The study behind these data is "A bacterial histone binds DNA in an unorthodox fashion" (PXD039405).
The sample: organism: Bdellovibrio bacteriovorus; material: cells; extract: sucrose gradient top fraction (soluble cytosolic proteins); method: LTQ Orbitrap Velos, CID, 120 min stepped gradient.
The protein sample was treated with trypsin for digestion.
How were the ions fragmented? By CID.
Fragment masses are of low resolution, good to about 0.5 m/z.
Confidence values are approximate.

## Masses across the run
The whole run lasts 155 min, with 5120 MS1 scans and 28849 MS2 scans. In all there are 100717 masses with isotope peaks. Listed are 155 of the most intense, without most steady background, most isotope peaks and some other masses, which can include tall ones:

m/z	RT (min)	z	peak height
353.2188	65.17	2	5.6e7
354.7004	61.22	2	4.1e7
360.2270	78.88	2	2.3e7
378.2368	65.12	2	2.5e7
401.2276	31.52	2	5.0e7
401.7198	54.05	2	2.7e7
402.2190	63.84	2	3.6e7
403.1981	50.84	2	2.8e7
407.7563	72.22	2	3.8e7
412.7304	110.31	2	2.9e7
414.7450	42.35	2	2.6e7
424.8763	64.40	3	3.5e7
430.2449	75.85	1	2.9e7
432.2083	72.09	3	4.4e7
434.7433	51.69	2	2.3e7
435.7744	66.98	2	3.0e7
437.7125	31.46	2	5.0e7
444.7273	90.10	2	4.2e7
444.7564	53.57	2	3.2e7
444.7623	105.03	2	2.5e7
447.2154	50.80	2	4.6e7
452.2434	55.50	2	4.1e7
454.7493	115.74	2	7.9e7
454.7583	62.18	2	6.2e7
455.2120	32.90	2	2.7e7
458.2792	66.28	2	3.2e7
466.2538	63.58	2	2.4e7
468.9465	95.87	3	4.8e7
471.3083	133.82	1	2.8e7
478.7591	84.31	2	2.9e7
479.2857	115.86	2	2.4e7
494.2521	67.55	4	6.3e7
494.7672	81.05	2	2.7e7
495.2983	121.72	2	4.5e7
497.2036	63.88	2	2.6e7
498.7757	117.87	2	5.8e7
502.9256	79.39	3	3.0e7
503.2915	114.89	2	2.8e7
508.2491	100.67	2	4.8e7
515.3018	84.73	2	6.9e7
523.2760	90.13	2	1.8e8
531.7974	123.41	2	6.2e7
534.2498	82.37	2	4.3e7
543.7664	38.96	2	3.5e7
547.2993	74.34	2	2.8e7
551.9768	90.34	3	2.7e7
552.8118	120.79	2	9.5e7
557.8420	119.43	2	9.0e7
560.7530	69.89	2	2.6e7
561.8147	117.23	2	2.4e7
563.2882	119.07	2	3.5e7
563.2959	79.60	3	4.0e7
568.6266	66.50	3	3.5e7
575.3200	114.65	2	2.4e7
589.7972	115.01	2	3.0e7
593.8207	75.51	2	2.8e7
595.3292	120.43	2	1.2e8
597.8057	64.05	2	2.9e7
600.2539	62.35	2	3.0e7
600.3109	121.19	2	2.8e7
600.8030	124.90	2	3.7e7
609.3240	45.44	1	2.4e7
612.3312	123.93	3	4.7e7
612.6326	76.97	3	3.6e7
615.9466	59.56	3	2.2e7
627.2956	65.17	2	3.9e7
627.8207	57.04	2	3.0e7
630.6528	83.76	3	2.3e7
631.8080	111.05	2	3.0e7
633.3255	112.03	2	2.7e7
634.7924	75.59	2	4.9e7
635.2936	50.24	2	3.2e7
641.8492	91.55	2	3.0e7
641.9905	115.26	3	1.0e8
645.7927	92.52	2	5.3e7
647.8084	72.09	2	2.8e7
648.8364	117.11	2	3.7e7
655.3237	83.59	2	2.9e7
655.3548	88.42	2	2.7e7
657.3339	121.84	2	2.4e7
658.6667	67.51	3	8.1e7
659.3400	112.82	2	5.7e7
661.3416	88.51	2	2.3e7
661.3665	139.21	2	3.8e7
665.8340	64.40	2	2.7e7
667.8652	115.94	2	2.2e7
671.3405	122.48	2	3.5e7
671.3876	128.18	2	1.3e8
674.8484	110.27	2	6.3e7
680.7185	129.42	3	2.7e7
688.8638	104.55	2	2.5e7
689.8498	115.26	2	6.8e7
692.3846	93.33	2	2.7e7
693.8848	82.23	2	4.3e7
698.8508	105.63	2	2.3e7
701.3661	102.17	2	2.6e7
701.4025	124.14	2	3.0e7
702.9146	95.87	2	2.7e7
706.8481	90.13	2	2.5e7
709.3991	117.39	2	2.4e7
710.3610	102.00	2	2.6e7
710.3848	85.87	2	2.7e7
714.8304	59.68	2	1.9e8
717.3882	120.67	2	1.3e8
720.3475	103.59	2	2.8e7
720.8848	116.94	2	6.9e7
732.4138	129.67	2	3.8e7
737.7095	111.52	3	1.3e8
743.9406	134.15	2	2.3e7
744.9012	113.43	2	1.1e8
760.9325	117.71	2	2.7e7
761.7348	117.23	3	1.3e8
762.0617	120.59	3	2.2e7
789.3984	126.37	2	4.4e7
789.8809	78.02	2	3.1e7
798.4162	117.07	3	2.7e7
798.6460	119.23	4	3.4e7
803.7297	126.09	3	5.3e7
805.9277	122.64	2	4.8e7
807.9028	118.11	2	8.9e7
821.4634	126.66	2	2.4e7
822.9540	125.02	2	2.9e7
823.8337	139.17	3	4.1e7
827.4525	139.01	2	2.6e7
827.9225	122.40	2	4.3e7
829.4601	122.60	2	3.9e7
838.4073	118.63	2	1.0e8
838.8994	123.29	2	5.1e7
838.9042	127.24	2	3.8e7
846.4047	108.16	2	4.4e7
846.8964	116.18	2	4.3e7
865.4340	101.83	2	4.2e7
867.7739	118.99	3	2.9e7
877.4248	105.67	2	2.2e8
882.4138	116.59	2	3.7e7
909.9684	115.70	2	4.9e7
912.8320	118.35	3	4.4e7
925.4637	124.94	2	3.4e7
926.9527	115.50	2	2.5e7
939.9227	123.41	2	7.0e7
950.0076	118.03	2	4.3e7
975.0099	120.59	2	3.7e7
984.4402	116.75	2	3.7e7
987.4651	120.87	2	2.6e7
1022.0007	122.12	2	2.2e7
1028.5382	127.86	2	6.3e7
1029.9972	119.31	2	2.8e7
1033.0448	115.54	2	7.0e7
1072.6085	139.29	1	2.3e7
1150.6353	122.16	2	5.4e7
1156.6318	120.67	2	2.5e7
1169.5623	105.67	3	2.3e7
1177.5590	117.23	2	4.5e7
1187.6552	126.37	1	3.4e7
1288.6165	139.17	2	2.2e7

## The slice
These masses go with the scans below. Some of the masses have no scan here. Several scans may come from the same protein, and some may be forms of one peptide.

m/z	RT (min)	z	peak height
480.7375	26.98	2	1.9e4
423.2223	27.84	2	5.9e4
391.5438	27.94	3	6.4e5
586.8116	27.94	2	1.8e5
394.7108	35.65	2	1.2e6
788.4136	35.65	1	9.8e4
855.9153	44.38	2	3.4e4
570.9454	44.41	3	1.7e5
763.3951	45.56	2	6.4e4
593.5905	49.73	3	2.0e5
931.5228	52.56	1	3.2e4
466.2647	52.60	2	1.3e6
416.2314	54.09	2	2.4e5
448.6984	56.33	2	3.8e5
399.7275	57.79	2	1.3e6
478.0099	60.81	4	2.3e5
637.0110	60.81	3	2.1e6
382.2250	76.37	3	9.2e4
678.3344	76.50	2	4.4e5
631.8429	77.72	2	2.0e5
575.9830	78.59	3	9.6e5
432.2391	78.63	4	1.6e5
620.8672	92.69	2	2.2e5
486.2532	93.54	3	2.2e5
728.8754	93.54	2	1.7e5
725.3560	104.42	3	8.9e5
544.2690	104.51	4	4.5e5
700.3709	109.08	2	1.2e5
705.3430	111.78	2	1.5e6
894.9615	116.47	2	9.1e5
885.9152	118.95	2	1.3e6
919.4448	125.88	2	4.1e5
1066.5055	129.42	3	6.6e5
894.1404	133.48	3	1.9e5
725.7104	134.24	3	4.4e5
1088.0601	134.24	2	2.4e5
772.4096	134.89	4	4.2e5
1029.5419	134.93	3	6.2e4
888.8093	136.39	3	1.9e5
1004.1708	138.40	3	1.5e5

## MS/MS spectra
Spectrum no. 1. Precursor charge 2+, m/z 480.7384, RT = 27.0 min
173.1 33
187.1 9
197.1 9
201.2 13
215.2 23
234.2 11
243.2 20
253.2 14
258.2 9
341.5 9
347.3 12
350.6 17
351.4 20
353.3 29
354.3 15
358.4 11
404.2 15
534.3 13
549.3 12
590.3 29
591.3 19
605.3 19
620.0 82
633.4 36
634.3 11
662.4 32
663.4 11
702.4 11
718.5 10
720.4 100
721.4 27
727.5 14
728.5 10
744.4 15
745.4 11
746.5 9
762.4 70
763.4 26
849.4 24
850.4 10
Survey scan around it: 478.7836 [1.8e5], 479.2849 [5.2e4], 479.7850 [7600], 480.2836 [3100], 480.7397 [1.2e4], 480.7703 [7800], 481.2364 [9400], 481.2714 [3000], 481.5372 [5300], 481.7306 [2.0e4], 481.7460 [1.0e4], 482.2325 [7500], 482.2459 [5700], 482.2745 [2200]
Top candidate: no peptide assigned

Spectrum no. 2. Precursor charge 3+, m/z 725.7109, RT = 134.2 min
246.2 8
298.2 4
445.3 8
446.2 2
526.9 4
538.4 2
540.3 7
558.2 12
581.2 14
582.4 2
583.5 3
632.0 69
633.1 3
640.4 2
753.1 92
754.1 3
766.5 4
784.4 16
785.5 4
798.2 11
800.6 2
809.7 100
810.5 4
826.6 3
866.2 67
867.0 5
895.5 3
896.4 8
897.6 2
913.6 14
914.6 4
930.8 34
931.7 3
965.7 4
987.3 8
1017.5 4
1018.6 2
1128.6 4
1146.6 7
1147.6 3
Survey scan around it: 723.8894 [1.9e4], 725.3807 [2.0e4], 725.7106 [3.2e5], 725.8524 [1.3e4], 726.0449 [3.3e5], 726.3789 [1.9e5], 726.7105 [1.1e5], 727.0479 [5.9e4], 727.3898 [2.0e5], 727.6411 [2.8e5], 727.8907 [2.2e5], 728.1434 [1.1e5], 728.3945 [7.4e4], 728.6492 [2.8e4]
Top candidate: DSLEILLEPLRWEGYDAR (almost certain, 99%)
From: diguanylate cyclase (pleD, Q6MQU2)
Fragment assignments:
246.2  y2
581.2  y5
896.4  y7
526.9  y8++
583.5  y9++
632.0  y10++
753.1  y12++
809.7  y13++
866.2  y14++
930.8  y15++
987.3  y16++
445.3  b4
558.2  b5
784.4  b7
913.6  b8
640.4  b11++
798.2  b13++
826.6  b14++
965.7  b16++
298.2  b3-H2O
766.5  b7-H2O
895.5  b8-H2O
446.2  b4 isotope
582.4  y5 isotope
785.5  b7 isotope
897.6  y7 isotope
914.6  b8 isotope

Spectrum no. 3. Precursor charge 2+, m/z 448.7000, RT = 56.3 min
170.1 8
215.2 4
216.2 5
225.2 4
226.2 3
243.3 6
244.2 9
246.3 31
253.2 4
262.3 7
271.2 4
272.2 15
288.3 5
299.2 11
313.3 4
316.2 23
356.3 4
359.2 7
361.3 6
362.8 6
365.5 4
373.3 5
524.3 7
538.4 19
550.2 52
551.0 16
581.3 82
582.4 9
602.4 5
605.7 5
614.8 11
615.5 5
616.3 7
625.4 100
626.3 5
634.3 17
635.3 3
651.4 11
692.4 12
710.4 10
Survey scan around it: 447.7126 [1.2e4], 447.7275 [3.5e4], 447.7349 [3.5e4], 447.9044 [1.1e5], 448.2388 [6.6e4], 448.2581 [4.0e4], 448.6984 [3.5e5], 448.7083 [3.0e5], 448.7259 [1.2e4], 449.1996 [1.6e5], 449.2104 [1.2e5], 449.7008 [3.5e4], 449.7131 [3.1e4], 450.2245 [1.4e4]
Top candidate: WEGYDAR (almost certain, 99%)
From: diguanylate cyclase (pleD, Q6MQU2)
Fragment assignments:
246.3  y2
361.3  y3
524.3  y4
581.3  y5
710.4  y6
316.2  b2
373.3  b3
651.4  b5
692.4  y6-H2O
288.3  a2
582.4  y5 isotope

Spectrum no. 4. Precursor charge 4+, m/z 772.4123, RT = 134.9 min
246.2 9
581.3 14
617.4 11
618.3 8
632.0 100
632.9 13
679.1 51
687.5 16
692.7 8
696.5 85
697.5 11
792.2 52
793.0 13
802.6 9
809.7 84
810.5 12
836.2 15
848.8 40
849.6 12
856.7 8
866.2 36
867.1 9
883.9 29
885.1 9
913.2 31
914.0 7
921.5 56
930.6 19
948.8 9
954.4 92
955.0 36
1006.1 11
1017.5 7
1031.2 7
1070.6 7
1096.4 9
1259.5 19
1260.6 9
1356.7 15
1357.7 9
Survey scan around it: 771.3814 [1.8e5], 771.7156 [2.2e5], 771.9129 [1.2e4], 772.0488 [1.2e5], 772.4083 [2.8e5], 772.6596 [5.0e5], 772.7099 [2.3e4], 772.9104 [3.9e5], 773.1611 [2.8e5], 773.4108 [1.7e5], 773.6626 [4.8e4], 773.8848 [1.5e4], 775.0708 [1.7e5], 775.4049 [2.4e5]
Against scan 2, this peptide measures about 911.51 Da heavier. Shared peaks include that scan's y2, y5, y10++, y13++, y14++ and y15++. Shifted by that mass: scan 2's b4 to 1356.7 (b12 here).
Top candidate: ILVIDDDKDSLEILLEPLRWEGYDAR (almost certain, 99%)
From: diguanylate cyclase (pleD, Q6MQU2)
Fragment assignments:
246.2  y2
581.3  y5
632.0  y10++
696.5  y11++
809.7  y13++
866.2  y14++
930.6  y15++
921.5  y23+++
954.4  y24+++
1356.7  b12
679.1  b12++
792.2  b14++
848.8  b15++
913.2  b16++
836.2  b21+++
687.5  y17+++ or y11-H2O++
1096.4  b19++ or b10-H2O
1357.7  b12 isotope

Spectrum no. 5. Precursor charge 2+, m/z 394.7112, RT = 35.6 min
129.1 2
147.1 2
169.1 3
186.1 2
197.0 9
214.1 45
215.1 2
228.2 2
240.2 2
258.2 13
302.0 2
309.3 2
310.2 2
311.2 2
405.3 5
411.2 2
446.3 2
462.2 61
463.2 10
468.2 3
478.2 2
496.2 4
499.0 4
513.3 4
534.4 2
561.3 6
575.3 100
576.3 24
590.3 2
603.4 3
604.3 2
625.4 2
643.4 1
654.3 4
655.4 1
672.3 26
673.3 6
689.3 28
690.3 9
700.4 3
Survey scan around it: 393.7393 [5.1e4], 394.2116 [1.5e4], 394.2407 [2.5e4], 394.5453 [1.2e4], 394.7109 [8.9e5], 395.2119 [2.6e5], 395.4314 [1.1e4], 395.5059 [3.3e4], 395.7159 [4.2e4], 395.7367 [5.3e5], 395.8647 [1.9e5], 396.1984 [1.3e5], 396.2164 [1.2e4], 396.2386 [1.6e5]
Top candidate: VNLGEEK (highly likely, 95%)
From: Uncharacterized protein (Bd0500, Q6MQG8)
Fragment assignments:
147.1  y1
405.3  y3
462.2  y4
575.3  y5
689.3  y6
214.1  b2
513.3  b5
129.1  y1-H2O
258.2  y2-H2O
672.3  y6-NH3
197.0  b2-NH3
310.2  b3-NH3
496.2  b5-NH3
186.1  a2
463.2  y4 isotope
576.3  y5 isotope
673.3  y6-NH3 isotope
690.3  y6 isotope

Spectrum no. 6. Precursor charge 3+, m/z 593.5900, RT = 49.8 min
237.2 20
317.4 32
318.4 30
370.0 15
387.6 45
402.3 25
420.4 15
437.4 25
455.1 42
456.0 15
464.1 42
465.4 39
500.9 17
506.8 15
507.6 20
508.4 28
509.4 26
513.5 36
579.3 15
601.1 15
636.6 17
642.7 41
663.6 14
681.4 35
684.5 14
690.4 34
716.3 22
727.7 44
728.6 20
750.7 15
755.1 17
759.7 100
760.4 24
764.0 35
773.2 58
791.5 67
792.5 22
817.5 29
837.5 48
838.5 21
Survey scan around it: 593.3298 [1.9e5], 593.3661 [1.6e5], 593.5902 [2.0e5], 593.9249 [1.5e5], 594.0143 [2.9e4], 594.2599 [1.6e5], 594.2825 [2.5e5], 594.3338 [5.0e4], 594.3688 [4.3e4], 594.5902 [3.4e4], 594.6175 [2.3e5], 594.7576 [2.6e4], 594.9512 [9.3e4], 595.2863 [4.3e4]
Top candidate: NFSM[+15.9949]HEEDGHAFVSR (almost certain, 99%)
From: Putative ferredoxin (fer, Q6MQ90)
Fragment assignments:
508.4  y4
579.3  y5
716.3  y6
773.2  y7
387.6  y7++
642.7  y11++
317.4  b5++
601.1  b10++
636.6  b11++
506.8  y13+++ or b13+++
759.7  y13++ or b13++

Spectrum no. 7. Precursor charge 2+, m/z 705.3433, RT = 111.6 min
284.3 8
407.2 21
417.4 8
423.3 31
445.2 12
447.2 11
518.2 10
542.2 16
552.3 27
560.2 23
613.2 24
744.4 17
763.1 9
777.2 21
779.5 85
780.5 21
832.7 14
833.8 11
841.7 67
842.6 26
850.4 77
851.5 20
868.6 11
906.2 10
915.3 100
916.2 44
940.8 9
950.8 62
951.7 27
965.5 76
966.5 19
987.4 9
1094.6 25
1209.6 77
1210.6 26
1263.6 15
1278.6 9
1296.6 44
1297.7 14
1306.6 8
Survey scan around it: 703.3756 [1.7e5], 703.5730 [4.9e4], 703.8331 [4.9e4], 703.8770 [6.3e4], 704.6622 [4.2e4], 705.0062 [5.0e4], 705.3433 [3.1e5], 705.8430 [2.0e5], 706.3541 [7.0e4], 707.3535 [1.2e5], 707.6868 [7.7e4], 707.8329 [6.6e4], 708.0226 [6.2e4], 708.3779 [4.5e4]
Top candidate: ISDEDALNEYLK (almost certain, 99%)
From: Survival protein SurA (surA, Q6MRQ7)
Fragment assignments:
423.3  y3
552.3  y4
779.5  y6
850.4  y7
965.5  y8
1094.6  y9
1209.6  y10
1296.6  y11
445.2  b4
560.2  b5
744.4  b7
987.4  b9
1263.6  b11
1278.6  y11-H2O
542.2  b5-H2O
613.2  b6-H2O
780.5  y6 isotope
851.5  y7 isotope
966.5  y8 isotope
1210.6  y10 isotope
1297.7  y11 isotope

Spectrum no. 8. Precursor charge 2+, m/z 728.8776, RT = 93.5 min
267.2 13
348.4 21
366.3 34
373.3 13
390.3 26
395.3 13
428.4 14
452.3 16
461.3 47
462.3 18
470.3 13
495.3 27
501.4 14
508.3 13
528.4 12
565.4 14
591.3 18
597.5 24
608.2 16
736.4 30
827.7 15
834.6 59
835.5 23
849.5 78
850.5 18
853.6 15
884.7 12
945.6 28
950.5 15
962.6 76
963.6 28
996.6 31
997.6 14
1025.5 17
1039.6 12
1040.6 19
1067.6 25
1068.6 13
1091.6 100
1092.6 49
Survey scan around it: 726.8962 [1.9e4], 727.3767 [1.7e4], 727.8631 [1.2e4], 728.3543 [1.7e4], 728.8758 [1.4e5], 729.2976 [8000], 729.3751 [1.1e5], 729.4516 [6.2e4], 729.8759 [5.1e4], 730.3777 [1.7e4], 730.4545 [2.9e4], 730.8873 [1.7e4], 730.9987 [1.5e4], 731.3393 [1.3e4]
Top candidate: DLHEQLLFANEK (almost certain, 99%)
From: diguanylate cyclase (pleD, Q6MQU2)
Fragment assignments:
390.3  y3
461.3  y4
608.2  y5
834.6  y7
962.6  y8
1091.6  y9
366.3  b3
495.3  b4
736.4  b6
849.5  b7
996.6  b8
1067.6  b9
373.3  y3-NH3
945.6  y8-NH3
348.4  b3-H2O
1039.6  a9
591.3  y5-NH3 or b10++
462.3  y4 isotope
835.5  y7 isotope
850.5  b7 isotope
963.6  y8 isotope
997.6  b8 isotope
1068.6  b9 isotope
1092.6  y9 isotope

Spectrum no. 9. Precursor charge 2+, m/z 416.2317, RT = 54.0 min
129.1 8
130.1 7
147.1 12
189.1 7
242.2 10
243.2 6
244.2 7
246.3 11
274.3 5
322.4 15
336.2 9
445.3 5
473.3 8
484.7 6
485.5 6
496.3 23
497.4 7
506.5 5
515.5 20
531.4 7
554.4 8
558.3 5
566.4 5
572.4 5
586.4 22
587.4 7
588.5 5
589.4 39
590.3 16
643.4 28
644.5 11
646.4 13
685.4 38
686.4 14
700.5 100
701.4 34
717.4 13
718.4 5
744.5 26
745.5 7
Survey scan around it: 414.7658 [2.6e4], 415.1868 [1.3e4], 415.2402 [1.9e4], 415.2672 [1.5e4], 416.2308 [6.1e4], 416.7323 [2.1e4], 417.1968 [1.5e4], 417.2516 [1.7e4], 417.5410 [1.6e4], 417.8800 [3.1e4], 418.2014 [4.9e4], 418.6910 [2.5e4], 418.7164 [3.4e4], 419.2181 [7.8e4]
Top candidate: MGFHIVK (almost certain, 98%)
From: Survival protein SurA (surA, Q6MRQ7)
Fragment assignments:
147.1  y1
246.3  y2
496.3  y4
643.4  y5
322.4  y5++
700.5  y6
189.1  b2
336.2  b3
473.3  b4
586.4  b5
685.4  b6
129.1  y1-H2O
445.3  a4
558.3  a5
497.4  y4 isotope
587.4  b5 isotope
644.5  y5 isotope
686.4  b6 isotope
701.4  y6 isotope

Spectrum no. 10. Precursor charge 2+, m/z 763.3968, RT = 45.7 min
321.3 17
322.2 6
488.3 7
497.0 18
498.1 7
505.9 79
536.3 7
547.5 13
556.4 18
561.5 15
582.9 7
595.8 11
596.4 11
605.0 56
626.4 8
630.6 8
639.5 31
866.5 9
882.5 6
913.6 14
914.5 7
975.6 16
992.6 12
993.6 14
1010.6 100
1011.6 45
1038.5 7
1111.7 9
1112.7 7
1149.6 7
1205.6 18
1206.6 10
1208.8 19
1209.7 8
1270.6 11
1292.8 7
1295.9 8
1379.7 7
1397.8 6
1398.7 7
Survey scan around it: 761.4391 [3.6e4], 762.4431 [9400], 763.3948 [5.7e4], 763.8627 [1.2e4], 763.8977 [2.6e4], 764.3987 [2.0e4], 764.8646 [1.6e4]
Top candidate: TESPTPPRPLESSK (almost certain, 99%)
From: Outer membrane protein beta-barrel domain-containing protein (Bd3226, Q6MID6)
Fragment assignments:
321.3  y3
913.6  y8
1010.6  y9
505.9  y9++
1111.7  y10
556.4  y10++
1208.8  y11
605.0  y11++
1295.9  y12
866.5  b8
1205.6  b11
1292.8  b12
1379.7  b13
992.6  y9-H2O
993.6  y9-NH3
497.0  y9-H2O++
547.5  y10-H2O++
639.5  y12-H2O++
488.3  a5
914.5  y8 isotope
1011.6  y9 isotope
1112.7  y10 isotope
1206.6  b11 isotope
1209.7  y11 isotope

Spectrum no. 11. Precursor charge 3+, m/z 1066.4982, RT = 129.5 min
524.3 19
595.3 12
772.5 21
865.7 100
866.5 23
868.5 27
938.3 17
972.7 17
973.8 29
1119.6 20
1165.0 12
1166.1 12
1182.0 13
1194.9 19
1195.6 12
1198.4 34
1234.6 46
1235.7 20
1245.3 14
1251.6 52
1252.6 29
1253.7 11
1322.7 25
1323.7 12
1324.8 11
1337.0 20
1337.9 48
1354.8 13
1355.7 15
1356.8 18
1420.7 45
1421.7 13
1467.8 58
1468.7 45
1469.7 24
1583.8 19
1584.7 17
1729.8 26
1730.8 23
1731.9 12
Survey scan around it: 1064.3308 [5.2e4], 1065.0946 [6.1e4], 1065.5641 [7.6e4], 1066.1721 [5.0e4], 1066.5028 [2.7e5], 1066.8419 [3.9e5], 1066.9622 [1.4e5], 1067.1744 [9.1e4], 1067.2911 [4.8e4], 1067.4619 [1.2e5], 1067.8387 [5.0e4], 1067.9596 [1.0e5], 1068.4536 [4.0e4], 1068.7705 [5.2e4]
Top candidate: IN[+0.9840]FIENAPGHNFIPYFAGYYC[+57.0215]LAGYER (less likely, 35%) or INFIENAPGHN[+0.9840]FIPYFAGYYC[+57.0215]LAGYER (less likely, 25%) or INFIEN[+0.9840]APGHNFIPYFAGYYC[+57.0215]LAGYER (less likely, 15%) or INFIENAPGHNFIPYFAGYYC[+57.0215]LAGYER with an M+1 precursor (less likely, 5%)
From: Outer membrane protein beta-barrel domain-containing protein (Bd3226, Q6MID6), if the peptide is right
Fragment assignments (first sequence):
524.3  y4
595.3  y5
868.5  y7
1251.6  y10
1322.7  y11
1469.7  y12
1729.8  y14
865.7  y14++
1198.4  y20++
1355.7  b12
938.3  b16++
1337.9  b23++
1234.6  y10-NH3
1235.7  y10-NH3 isotope
1252.6  y10 isotope
1323.7  y11 isotope
1730.8  y14 isotope

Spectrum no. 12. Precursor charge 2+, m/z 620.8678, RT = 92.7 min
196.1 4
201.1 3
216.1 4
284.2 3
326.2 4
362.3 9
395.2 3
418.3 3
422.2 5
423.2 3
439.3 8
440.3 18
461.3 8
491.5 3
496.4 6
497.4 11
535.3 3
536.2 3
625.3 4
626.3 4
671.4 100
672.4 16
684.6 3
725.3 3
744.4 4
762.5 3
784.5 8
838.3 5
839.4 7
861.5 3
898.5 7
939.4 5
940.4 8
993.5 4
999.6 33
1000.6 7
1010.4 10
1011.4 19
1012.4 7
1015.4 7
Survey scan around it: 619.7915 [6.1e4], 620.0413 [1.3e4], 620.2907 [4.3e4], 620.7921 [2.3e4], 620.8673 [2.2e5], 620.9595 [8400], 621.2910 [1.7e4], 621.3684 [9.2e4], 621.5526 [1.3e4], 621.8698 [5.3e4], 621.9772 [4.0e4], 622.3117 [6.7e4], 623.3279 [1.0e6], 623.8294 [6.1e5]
Top candidate: QITNIPIVGGTK (almost certain, 99%)
From: ABC-type Fe3+-siderophores transport systems (fecB, Q6MKK3)
Fragment assignments:
362.3  y4
461.3  y5
671.4  y7
784.5  y8
898.5  y9
999.6  y10
993.5  b10
326.2  b3-NH3
439.3  b4-H2O
440.3  b4-NH3
762.5  b7-H2O
861.5  b8-H2O
672.4  y7 isotope
1000.6  y10 isotope

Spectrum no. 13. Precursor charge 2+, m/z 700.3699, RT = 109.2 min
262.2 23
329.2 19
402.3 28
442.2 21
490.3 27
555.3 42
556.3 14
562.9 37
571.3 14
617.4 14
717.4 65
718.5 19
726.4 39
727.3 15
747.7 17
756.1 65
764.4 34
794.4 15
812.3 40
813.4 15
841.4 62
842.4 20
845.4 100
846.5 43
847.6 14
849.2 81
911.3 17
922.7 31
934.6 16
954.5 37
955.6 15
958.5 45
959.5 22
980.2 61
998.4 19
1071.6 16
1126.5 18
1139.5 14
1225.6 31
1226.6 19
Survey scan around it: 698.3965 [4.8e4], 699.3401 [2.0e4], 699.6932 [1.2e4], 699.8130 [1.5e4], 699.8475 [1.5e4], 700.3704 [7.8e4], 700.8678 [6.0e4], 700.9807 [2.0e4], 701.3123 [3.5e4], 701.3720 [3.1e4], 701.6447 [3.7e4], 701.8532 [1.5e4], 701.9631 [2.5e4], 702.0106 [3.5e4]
Top candidate: AEQLLQEWQVR (almost certain, 99%)
From: TsaA-like domain-containing protein (Bd0451, Q6MQL4)
Fragment assignments:
402.3  y3
717.4  y5
845.4  y6
958.5  y7
1071.6  y8
329.2  b3
442.2  b4
555.3  b5
812.3  b7
998.4  b8
1126.5  b9
1225.6  b10
571.3  y4-NH3
794.4  b7-H2O
556.3  b5 isotope
718.5  y5 isotope
813.4  b7 isotope
846.5  y6 isotope
959.5  y7 isotope
1226.6  b10 isotope

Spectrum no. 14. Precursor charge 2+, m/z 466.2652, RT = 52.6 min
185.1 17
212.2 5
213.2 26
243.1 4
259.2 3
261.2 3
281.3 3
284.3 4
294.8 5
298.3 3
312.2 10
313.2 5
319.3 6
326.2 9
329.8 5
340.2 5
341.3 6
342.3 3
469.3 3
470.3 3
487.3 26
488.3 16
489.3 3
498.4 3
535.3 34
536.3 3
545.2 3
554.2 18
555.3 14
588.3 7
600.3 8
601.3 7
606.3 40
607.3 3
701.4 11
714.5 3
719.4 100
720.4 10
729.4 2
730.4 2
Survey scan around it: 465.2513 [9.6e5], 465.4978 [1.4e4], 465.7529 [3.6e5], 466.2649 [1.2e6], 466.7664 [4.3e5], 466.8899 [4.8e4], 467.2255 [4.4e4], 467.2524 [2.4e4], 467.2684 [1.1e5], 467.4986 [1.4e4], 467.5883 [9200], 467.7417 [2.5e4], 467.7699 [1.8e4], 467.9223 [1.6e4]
Top candidate: LVIATDSGR (almost certain, 99%)
From: Uncharacterized protein (Bd0500, Q6MQG8)
Fragment assignments:
319.3  y3
535.3  y5
606.3  y6
719.4  y7
213.2  b2
326.2  b3
498.4  b5
588.3  y6-H2O
701.4  y7-H2O
185.1  a2
298.3  a3
729.4  a8
536.3  y5 isotope
607.3  y6 isotope
720.4  y7 isotope

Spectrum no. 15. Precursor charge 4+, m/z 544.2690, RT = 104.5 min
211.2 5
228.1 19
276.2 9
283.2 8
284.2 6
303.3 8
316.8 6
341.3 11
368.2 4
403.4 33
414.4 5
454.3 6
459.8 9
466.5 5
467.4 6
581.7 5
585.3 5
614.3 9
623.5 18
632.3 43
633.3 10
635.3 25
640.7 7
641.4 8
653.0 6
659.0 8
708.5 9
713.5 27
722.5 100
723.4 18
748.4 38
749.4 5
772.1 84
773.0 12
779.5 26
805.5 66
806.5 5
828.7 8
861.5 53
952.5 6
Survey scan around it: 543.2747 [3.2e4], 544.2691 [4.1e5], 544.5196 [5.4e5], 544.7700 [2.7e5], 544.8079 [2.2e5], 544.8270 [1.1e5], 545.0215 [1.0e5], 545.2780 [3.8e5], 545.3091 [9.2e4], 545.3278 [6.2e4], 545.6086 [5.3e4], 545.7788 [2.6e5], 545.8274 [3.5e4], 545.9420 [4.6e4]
Top candidate: TVNDGHDHLFGSYVLSEVGK (highly likely, 90%)
From: diguanylate cyclase (pleD, Q6MQU2)
Fragment assignments:
303.3  y3
632.3  y6
316.8  y6++
659.0  y18+++
722.5  b13++
772.1  b14++
828.7  b15++
614.3  y6-H2O
713.5  b13-H2O++ or y7-H2O
633.3  y6 isotope

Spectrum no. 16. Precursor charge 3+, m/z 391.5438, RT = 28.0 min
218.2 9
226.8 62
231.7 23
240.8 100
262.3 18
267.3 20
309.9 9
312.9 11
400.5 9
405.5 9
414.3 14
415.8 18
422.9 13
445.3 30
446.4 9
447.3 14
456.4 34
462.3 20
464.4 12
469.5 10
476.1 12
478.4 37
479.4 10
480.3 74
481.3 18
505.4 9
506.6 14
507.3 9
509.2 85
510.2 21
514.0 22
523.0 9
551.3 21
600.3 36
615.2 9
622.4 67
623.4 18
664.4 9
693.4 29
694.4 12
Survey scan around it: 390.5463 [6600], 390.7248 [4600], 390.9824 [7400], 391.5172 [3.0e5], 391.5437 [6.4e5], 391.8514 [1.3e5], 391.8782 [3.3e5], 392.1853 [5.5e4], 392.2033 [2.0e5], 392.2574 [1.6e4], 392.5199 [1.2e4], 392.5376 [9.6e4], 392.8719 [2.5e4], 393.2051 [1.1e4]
Top candidate: RADHALYQAK (almost certain, 99%)
From: diguanylate cyclase (pleD, Q6MQU2)
Fragment assignments:
218.2  y2
509.2  y4
622.4  y5
693.4  y6
415.8  y7++
480.3  b4
240.8  b4++
551.3  b5
664.4  b6
414.3  b7++
478.4  b8++
514.0  b9++
462.3  b4-H2O
267.3  b5-H2O++
481.3  b4 isotope
510.2  y4 isotope
623.4  y5 isotope
694.4  y6 isotope

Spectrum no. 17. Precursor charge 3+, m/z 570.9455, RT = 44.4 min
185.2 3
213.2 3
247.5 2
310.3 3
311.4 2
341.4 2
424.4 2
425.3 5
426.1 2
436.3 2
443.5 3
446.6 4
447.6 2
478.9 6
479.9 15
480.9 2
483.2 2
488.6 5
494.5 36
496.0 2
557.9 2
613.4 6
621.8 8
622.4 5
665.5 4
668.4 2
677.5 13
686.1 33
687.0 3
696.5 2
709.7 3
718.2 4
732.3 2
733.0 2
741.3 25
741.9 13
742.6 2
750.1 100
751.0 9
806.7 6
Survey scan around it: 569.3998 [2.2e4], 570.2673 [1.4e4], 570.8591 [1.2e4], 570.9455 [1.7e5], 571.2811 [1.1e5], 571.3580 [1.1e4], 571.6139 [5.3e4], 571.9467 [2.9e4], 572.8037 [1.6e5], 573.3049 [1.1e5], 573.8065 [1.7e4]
Top candidate: VIQQQGVSM[+15.9949]DDYRR (almost certain, 99%)
From: Survival protein SurA (surA, Q6MRQ7)
Fragment assignments:
479.9  y7++
557.9  y9++
621.8  y10++
686.1  y11++
750.1  y12++
213.2  b2
341.4  b3
185.2  a2
494.5  b9++ or y3
741.3  y12-NH3++ or y12-H2O++

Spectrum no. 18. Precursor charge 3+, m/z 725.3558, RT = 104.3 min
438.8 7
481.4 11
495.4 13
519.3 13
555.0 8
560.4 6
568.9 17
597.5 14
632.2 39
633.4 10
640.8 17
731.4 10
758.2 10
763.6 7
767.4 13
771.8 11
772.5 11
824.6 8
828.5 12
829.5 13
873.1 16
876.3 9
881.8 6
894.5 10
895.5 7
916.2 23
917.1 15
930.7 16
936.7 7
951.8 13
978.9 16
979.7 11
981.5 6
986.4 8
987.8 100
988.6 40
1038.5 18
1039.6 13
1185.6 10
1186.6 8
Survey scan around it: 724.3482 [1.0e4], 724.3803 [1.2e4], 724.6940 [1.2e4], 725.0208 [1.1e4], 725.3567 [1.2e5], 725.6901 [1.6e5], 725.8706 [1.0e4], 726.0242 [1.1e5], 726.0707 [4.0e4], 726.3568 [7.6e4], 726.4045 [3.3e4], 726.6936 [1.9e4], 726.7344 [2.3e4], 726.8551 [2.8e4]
The same neutral mass as scan 15, at another charge and at about the same time. Recurring here: scan 15's b14++, b15++ and y6.
Top candidate: TVNDGHDHLFGSYVLSEVGK (almost certain, 99%)
From: diguanylate cyclase (pleD, Q6MQU2)
Fragment assignments:
519.3  y5
632.2  y6
731.4  y7
894.5  y8
981.5  y9
1038.5  y10
1185.6  y11
873.1  y16++
930.7  y17++
987.8  y18++
876.3  b8
495.4  b9++
568.9  b10++
597.5  b11++
771.8  b14++
828.5  b15++
936.7  b17++
986.4  b18++
640.8  b12++ or y12-H2O++
633.4  y6 isotope
895.5  y8 isotope
1039.6  y10 isotope
1186.6  y11 isotope

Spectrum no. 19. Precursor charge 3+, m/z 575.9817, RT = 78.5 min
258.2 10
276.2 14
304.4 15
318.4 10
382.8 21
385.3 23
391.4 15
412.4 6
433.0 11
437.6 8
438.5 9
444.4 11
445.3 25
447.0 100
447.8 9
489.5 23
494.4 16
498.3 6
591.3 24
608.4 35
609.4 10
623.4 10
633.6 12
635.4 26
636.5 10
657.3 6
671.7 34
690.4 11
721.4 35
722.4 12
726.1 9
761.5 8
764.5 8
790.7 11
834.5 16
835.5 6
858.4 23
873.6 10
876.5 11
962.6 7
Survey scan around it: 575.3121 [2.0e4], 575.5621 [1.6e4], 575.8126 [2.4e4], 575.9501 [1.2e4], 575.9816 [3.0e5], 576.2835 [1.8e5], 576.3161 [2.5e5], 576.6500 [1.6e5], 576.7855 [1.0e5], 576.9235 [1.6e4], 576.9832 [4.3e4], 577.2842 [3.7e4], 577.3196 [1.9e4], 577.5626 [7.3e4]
Against scan 8, the neutral mass is about 269.18 Da heavier. The peaks in common include that scan's y5, y7 and y8. Shifted by that mass: scan 8's b3 to 635.4 (b5 here), b4 to 764.5 (b6 here).
Top candidate: IRDLHEQLLFANEK (almost certain, 99%)
From: diguanylate cyclase (pleD, Q6MQU2)
Fragment assignments:
276.2  y2
608.4  y5
721.4  y6
834.5  y7
962.6  y8
671.7  y11++
385.3  b3
498.3  b4
635.4  b5
318.4  b5++
764.5  b6
382.8  b6++
447.0  b7++
633.6  b10++
726.1  b12++
790.7  b13++
258.2  y2-H2O
591.3  y5-NH3
437.6  b7-H2O++
494.4  b8-H2O++
609.4  y5 isotope
636.5  b5 isotope
722.4  y6 isotope
835.5  y7 isotope

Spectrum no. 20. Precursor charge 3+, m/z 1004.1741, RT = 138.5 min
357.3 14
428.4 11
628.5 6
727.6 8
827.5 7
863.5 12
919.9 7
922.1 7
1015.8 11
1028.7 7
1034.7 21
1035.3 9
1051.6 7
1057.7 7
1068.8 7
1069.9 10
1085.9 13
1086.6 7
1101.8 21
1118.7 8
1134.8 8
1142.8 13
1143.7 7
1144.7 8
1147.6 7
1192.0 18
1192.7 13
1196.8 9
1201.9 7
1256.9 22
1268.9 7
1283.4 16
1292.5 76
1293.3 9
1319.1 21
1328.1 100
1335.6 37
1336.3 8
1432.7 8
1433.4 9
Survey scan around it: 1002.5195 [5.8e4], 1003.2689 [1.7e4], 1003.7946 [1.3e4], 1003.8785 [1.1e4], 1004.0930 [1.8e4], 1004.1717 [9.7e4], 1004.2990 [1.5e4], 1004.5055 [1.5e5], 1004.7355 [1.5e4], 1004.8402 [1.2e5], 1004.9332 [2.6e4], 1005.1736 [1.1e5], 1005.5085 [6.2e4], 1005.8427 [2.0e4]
Top candidate: LGEHFENPQLMEMSVEALDLVEAAPLK (highly likely, 90%)
From: ABC-type Fe3+-siderophores transport systems (fecB, Q6MKK3)
Fragment assignments:
357.3  y3
428.4  y4
628.5  y6
727.6  y7
1068.8  y10
1268.9  y12
827.5  b7
1028.7  b18++
1085.9  b19++
1142.8  b20++
1192.0  b21++
1256.9  b22++
1292.5  b23++
1328.1  b24++
1432.7  b26++
1051.6  y10-NH3
1147.6  b10-H2O
1283.4  b23-H2O++
1035.3  y19-H2O++ or b9-NH3
1319.1  b24-H2O++ or b24-NH3++

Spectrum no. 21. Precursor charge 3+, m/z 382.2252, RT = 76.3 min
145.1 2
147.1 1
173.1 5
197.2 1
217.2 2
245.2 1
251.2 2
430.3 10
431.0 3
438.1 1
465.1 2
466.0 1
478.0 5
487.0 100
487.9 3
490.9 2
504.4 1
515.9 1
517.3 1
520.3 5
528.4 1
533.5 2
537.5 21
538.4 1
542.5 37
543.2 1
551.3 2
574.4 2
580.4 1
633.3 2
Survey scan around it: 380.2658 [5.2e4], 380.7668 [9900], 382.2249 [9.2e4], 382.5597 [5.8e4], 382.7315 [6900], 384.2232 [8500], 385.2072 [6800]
Top candidate: ATELIQTLQK (about even, 45%)
From: Uncharacterized protein (B9G79_17780, A0A1Z3NCT4), if the peptide is right
Fragment assignments:
487.0  y8++
537.5  y9++
173.1  b2
478.0  y8-H2O++

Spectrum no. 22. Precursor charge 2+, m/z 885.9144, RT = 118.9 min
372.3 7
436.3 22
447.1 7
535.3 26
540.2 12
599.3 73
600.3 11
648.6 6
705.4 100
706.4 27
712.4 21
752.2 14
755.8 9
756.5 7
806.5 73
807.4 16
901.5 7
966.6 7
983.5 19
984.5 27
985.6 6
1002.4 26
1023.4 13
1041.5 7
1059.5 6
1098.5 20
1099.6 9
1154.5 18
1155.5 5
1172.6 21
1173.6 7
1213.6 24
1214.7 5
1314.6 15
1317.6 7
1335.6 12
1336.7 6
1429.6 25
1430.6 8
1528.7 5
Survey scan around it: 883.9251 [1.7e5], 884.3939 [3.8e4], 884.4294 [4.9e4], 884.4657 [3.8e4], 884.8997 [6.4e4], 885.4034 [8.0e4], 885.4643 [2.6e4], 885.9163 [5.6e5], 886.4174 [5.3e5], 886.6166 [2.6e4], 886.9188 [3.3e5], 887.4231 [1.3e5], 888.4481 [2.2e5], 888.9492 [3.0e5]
Top candidate: ELVDTDDLTGLYNM[+15.9949]R (almost certain, 99%)
From: diguanylate cyclase (pleD, Q6MQU2)
Fragment assignments:
436.3  y3
599.3  y4
712.4  y5
983.5  y8
1098.5  y9
1213.6  y10
1314.6  y11
1429.6  y12
1528.7  y13
901.5  b8
1002.4  b9
1059.5  b10
1172.6  b11
1335.6  b12
966.6  y8-NH3
540.2  b5-H2O
984.5  b9-H2O
1041.5  b10-H2O
1154.5  b11-H2O
1317.6  b12-H2O
600.3  y4 isotope
985.6  b9-H2O isotope
1099.6  y9 isotope
1173.6  b11 isotope
1214.7  y10 isotope
1336.7  b12 isotope
1430.6  y12 isotope

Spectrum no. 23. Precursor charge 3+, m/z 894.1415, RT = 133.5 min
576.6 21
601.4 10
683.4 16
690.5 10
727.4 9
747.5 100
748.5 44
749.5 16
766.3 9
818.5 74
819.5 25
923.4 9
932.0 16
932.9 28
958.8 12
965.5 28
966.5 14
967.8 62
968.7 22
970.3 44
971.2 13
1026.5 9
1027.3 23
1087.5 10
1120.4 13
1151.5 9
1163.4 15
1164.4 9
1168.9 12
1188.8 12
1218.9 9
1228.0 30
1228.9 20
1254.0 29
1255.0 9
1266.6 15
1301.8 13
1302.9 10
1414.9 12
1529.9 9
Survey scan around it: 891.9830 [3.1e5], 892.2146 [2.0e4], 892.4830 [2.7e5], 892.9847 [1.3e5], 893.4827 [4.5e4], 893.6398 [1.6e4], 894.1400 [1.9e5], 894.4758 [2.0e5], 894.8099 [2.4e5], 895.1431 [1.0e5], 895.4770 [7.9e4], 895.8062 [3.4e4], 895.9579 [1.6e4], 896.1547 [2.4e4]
Top candidate: LIESWIPHIVILDWM[+15.9949]APSM[+15.9949]AGLR (almost certain, 99%)
From: diguanylate cyclase (pleD, Q6MQU2)
Fragment assignments:
747.5  y7
818.5  y8
965.5  y9
1151.5  y10
576.6  y10++
1266.6  y11
690.5  y12++
970.3  y17++
1026.5  y18++
1163.4  y20++
1228.0  y21++
1188.8  b10
1301.8  b11
1414.9  b12
1529.9  b13
932.0  b15++
967.8  b16++
1168.9  b20++
1254.0  b22++
1218.9  y21-H2O++
958.8  b16-H2O++
601.4  a5
748.5  y7 isotope
819.5  y8 isotope
966.5  y9 isotope
1302.9  b11 isotope

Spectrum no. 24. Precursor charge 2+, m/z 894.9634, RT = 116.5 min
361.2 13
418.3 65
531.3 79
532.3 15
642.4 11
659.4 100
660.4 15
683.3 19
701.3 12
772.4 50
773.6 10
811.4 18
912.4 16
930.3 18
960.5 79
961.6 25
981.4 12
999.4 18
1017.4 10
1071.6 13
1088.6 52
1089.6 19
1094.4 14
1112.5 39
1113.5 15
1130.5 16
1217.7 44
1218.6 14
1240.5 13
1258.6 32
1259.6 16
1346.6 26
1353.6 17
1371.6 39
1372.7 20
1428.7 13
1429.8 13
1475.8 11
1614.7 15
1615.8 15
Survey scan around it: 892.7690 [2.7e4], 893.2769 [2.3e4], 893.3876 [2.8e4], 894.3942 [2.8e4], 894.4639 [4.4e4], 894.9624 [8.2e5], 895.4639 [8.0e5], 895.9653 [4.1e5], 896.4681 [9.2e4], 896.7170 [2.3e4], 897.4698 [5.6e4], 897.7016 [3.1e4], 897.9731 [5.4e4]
Top candidate: LTVEEEQTSLQLGWR (almost certain, 99%)
From: Outer membrane protein beta-barrel domain-containing protein (Bd3226, Q6MID6)
Fragment assignments:
361.2  y2
418.3  y3
531.3  y4
659.4  y5
772.4  y6
960.5  y8
1088.6  y9
1217.7  y10
1346.6  y11
1475.8  y12
701.3  b6
930.3  b8
1017.4  b9
1130.5  b10
1258.6  b11
1371.6  b12
1428.7  b13
1614.7  b14
642.4  y5-NH3
1071.6  y9-NH3
683.3  b6-H2O
811.4  b7-H2O
912.4  b8-H2O
999.4  b9-H2O
1112.5  b10-H2O
1240.5  b11-H2O
1353.6  b12-H2O
532.3  y4 isotope
660.4  y5 isotope
773.6  y6 isotope
961.6  y8 isotope
1089.6  y9 isotope
1218.6  y10 isotope
1259.6  b11 isotope
1372.7  b12 isotope
1429.8  b13 isotope
1615.8  b14 isotope

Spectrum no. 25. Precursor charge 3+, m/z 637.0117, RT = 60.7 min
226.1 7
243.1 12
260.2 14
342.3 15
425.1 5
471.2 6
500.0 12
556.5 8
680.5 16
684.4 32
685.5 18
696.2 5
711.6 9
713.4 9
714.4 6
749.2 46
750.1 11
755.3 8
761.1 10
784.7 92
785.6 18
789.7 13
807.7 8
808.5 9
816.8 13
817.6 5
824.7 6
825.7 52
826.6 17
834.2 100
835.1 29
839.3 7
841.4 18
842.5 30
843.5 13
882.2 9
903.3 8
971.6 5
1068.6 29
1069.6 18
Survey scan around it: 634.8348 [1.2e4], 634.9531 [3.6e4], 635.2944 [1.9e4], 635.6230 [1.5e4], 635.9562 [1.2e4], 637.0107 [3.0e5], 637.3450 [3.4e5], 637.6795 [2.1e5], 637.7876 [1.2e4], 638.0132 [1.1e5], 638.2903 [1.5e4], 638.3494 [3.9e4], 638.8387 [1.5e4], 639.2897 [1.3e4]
Top candidate: NQVAHYKPESAPVVEIK (almost certain, 99%)
From: diguanylate cyclase (pleD, Q6MQU2)
Fragment assignments:
260.2  y2
684.4  y6
842.5  y8
971.6  y9
1068.6  y10
680.5  y12++
749.2  y13++
784.7  y14++
834.2  y15++
556.5  y15+++
243.1  b2
342.3  b3
713.4  b6
841.4  b7
711.6  b13++
761.1  b14++
825.7  b15++
882.2  b16++
471.2  y4-NH3
226.1  b2-NH3
685.5  y6 isotope
843.5  y8 isotope
1069.6  y10 isotope

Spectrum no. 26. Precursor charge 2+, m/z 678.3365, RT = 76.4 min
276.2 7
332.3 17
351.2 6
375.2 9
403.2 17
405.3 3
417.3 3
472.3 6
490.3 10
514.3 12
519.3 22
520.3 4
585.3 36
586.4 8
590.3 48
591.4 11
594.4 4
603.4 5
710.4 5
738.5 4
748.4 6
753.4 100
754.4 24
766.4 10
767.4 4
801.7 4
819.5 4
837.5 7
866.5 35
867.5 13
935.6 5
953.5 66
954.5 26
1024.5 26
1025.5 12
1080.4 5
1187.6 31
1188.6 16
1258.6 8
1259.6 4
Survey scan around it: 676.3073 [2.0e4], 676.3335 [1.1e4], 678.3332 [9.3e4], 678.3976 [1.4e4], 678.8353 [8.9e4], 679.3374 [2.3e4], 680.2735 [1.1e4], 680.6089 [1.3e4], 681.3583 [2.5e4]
Top candidate: PAYASLYANETR (almost certain, 99%)
From: Uncharacterized protein (Bd0500, Q6MQG8)
Fragment assignments:
276.2  y2
405.3  y3
519.3  y4
590.3  y5
753.4  y6
866.5  y7
953.5  y8
1024.5  y9
1187.6  y10
594.4  y10++
1258.6  y11
332.3  b3
403.2  b4
490.3  b5
603.4  b6
766.4  b7
837.5  b8
1080.4  b10
935.6  y8-H2O
472.3  b5-H2O
748.4  b7-H2O
819.5  b8-H2O
375.2  a4
738.5  a7
585.3  b6-H2O or y10-H2O++
520.3  y4 isotope
591.4  y5 isotope
754.4  y6 isotope
767.4  b7 isotope
867.5  y7 isotope
954.5  y8 isotope
1025.5  y9 isotope
1188.6  y10 isotope
1259.6  y11 isotope

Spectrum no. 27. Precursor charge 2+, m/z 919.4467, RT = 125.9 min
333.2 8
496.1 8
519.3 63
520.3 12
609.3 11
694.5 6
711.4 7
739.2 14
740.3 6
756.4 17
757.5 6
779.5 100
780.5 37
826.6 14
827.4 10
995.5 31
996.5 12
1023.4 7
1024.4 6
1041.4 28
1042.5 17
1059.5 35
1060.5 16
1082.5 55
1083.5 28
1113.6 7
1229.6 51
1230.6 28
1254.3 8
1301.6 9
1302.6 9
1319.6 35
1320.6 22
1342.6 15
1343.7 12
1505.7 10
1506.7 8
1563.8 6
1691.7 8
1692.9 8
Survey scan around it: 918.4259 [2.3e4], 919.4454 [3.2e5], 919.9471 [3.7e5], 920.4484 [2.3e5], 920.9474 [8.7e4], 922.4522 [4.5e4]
Top candidate: NAFYLFSSEPYPFQK (almost certain, 99%)
From: ABC-type Fe3+-siderophores transport systems (fecB, Q6MKK3)
Fragment assignments:
519.3  y4
779.5  y6
995.5  y8
1082.5  y9
1229.6  y10
1342.6  y11
1505.7  y12
333.2  b3
496.1  b4
609.3  b5
756.4  b6
1059.5  b9
1319.6  b11
1563.8  b13
1691.7  b14
739.2  b6-NH3
1041.4  b9-H2O
1301.6  b11-H2O
520.3  y4 isotope
740.3  b6-NH3 isotope
757.5  b6 isotope
780.5  y6 isotope
996.5  y8 isotope
1060.5  b9 isotope
1083.5  y9 isotope
1230.6  y10 isotope
1320.6  b11 isotope
1343.7  y11 isotope
1506.7  y12 isotope
1692.9  b14 isotope

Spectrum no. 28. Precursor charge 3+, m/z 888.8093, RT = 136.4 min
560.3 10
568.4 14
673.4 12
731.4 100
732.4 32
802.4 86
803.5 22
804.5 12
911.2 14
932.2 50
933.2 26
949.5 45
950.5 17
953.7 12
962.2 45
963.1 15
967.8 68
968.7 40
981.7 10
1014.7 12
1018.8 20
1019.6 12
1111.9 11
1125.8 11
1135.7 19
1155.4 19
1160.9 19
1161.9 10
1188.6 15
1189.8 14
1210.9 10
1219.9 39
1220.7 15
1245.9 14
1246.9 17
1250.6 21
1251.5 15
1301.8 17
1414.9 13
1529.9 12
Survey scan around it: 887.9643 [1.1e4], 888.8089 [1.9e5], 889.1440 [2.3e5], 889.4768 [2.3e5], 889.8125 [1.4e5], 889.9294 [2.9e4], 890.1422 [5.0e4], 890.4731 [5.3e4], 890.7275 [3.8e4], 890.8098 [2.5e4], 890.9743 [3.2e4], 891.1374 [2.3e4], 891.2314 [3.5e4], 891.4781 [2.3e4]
Compared with scan 23, this peptide measures about 16.00 Da lighter. The peaks in common include scan 23's b11, b12, b13, b15++ and b16++. Shifted by that mass, divided by the ion's charge: that scan's b20++ to 1160.9, b22++ to 1245.9, y7 to 731.4, y8 to 802.4, y9 to 949.5.
Top candidate: LIESWIPHIVILDWM[+15.9949]APSMAGLR (almost certain, 99%)
From: diguanylate cyclase (pleD, Q6MQU2)
Fragment assignments:
731.4  y7
802.4  y8
949.5  y9
1135.7  y10
568.4  y10++
1250.6  y11
962.2  y17++
1018.8  y18++
1111.9  y19++
1155.4  y20++
1219.9  y21++
1301.8  b11
1414.9  b12
1529.9  b13
932.2  b15++
967.8  b16++
1160.9  b20++
1245.9  b22++
1210.9  y21-H2O++
673.4  y12-H2O++ or y18-H2O+++
732.4  y7 isotope
803.5  y8 isotope
950.5  y9 isotope
1251.5  y11 isotope

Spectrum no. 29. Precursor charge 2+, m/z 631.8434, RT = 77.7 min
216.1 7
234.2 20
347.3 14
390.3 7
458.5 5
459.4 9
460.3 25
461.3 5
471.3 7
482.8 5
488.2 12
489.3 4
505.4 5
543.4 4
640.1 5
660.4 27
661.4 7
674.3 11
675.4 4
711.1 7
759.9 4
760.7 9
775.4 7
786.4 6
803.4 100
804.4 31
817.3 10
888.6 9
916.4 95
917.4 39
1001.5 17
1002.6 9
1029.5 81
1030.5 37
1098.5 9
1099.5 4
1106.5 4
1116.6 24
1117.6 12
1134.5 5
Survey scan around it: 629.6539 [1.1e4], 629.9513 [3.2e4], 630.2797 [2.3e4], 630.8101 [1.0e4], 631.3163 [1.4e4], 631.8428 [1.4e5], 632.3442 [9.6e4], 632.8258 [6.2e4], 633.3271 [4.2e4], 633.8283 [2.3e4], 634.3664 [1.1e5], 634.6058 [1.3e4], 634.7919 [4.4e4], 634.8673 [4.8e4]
Top candidate: RSLMDAEIISK (almost certain, 99%)
From: Survival protein SurA (surA, Q6MRQ7)
Fragment assignments:
234.2  y2
347.3  y3
460.3  y4
660.4  y6
1106.5  y10
488.2  b4
674.3  b6
803.4  b7
916.4  b8
1029.5  b9
1116.6  b10
471.3  b4-NH3
786.4  b7-NH3
1098.5  b10-H2O
1001.5  y9-H2O or a9
461.3  y4 isotope
489.3  b4 isotope
661.4  y6 isotope
675.4  b6 isotope
804.4  b7 isotope
917.4  b8 isotope
1030.5  b9 isotope
1117.6  b10 isotope

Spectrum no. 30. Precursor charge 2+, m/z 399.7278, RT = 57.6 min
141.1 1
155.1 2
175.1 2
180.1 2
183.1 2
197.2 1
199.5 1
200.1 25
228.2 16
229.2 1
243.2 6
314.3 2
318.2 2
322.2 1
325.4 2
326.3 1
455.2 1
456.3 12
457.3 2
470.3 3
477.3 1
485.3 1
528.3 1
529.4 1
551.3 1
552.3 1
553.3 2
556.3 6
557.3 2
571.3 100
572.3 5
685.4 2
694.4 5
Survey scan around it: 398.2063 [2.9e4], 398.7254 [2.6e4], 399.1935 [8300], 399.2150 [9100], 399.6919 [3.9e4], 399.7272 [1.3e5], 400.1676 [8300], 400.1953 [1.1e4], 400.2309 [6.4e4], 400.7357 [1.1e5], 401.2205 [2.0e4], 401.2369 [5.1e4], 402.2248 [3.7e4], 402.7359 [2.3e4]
Top candidate: NIDIPAR (more likely than not, 65%) or NIDLPAR (less likely, 25%)
From: diguanylate cyclase (pleD, Q6MQU2)
Fragment assignments (first sequence):
175.1  y1
571.3  y5
228.2  b2
200.1  a2
456.3  y4 or b4
572.3  y5 isotope

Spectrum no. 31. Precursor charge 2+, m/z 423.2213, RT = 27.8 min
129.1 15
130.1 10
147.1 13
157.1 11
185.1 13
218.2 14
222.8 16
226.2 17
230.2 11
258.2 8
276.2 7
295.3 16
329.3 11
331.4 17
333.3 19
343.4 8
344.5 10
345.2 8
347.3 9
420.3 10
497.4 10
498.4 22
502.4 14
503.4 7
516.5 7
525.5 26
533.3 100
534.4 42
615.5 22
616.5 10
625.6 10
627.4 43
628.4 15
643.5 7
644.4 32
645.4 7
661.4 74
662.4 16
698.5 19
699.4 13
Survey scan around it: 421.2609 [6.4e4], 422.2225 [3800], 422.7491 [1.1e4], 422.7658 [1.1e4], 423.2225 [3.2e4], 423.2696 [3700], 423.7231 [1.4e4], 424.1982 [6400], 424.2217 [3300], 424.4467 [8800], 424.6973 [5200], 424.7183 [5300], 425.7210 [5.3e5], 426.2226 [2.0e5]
Top candidate: SPQISGEK (almost certain, 99%)
From: Outer membrane protein beta-barrel domain-containing protein (Bd3226, Q6MID6)
Fragment assignments:
147.1  y1
276.2  y2
333.3  y3
420.3  y4
533.3  y5
661.4  y6
331.4  y6++
185.1  b2
129.1  y1-H2O
516.5  y5-NH3
643.5  y6-H2O
644.4  y6-NH3
295.3  b3-H2O
157.1  a2
534.4  y5 isotope
645.4  y6-NH3 isotope
662.4  y6 isotope

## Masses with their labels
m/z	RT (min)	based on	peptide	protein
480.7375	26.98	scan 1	no label	-
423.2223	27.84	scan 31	SPQISGEK	Outer membrane protein beta-barrel domain-containing protein (Q6MID6)
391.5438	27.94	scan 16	RADHALYQAK	pleD
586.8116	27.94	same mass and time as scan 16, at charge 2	RADHALYQAK	pleD
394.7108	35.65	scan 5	VNLGEEK	Uncharacterized protein (Q6MQG8)
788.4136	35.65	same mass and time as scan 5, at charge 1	VNLGEEK	Uncharacterized protein (Q6MQG8)
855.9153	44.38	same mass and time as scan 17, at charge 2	VIQQQGVSM[+15.9949]DDYRR	surA
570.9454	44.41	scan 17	VIQQQGVSM[+15.9949]DDYRR	surA
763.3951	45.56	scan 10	TESPTPPRPLESSK	Outer membrane protein beta-barrel domain-containing protein (Q6MID6)
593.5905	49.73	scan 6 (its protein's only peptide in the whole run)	NFSM[+15.9949]HEEDGHAFVSR	fer (rests on one peptide)
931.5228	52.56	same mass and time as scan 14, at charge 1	LVIATDSGR	Uncharacterized protein (Q6MQG8)
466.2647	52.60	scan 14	LVIATDSGR	Uncharacterized protein (Q6MQG8)
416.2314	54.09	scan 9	MGFHIVK	surA
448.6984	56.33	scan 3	WEGYDAR	pleD
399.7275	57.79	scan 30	NIDIPAR (I or L uncertain)	pleD
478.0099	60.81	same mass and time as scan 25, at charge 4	NQVAHYKPESAPVVEIK	pleD
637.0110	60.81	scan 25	NQVAHYKPESAPVVEIK	pleD
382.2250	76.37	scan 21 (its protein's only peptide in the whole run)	ATELIQTLQK (only a guess)	Uncharacterized protein (A0A1Z3NCT4), if the peptide is right (rests on one peptide)
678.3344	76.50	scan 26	PAYASLYANETR	Uncharacterized protein (Q6MQG8)
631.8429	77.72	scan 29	RSLMDAEIISK	surA
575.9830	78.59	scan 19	IRDLHEQLLFANEK	pleD
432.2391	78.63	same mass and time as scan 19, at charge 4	IRDLHEQLLFANEK	pleD
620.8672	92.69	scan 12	QITNIPIVGGTK	fecB
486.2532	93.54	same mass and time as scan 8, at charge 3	DLHEQLLFANEK	pleD
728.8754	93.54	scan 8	DLHEQLLFANEK	pleD
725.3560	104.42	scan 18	TVNDGHDHLFGSYVLSEVGK	pleD
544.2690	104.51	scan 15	TVNDGHDHLFGSYVLSEVGK	pleD
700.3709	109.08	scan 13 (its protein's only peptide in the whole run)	AEQLLQEWQVR	TsaA-like domain-containing protein (Q6MQL4) (rests on one peptide)
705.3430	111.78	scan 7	ISDEDALNEYLK	surA
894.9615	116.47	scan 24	LTVEEEQTSLQLGWR	Outer membrane protein beta-barrel domain-containing protein (Q6MID6)
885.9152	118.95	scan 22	ELVDTDDLTGLYNM[+15.9949]R	pleD
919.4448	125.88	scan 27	NAFYLFSSEPYPFQK	fecB
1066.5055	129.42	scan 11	IN[+0.9840]FIENAPGHNFIPYFAGYYC[+57.0215]LAGYER (only a guess)	Outer membrane protein beta-barrel domain-containing protein (Q6MID6), if the peptide is right
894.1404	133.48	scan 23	LIESWIPHIVILDWM[+15.9949]APSM[+15.9949]AGLR	pleD
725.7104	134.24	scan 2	DSLEILLEPLRWEGYDAR	pleD
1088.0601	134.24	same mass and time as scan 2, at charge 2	DSLEILLEPLRWEGYDAR	pleD
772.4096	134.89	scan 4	ILVIDDDKDSLEILLEPLRWEGYDAR	pleD
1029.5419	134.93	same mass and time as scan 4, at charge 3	ILVIDDDKDSLEILLEPLRWEGYDAR	pleD
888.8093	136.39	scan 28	LIESWIPHIVILDWM[+15.9949]APSMAGLR	pleD
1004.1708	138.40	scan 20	LGEHFENPQLMEMSVEALDLVEAAPLK	fecB

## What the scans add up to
- Scans 2, 3, 4, 8, 15, 16, 18, 19, 22, 23, 25, 28 and 30: 11 peptides of diguanylate cyclase (pleD, Q6MQU2). These scans cover residues 26-51, 62-84, 141-154, 157-171, 203-222, 230-236, 302-311 and 316-332 of its 343 residues.
- Scans 5, 14 and 26: 3 peptides of Uncharacterized protein (Bd0500, Q6MQG8). These scans cover residues 84-92 and 142-160 of its 195 residues.
- Scans 7, 9, 17 and 29: 4 peptides of Survival protein SurA (surA, Q6MRQ7). These scans cover residues 109-122, 131-141, 144-155 and 252-258 of its 307 residues.
- Scans 10, 24 and 31: 3 peptides of Outer membrane protein beta-barrel domain-containing protein (Bd3226, Q6MID6). These scans cover residues 99-120 and 288-302 of its 305 residues. Scan 11 may belong here too.
- Scans 12, 20 and 27: 3 peptides of ABC-type Fe3+-siderophores transport systems (fecB, Q6MKK3). These scans cover residues 55-66, 118-144 and 215-229 of its 267 residues.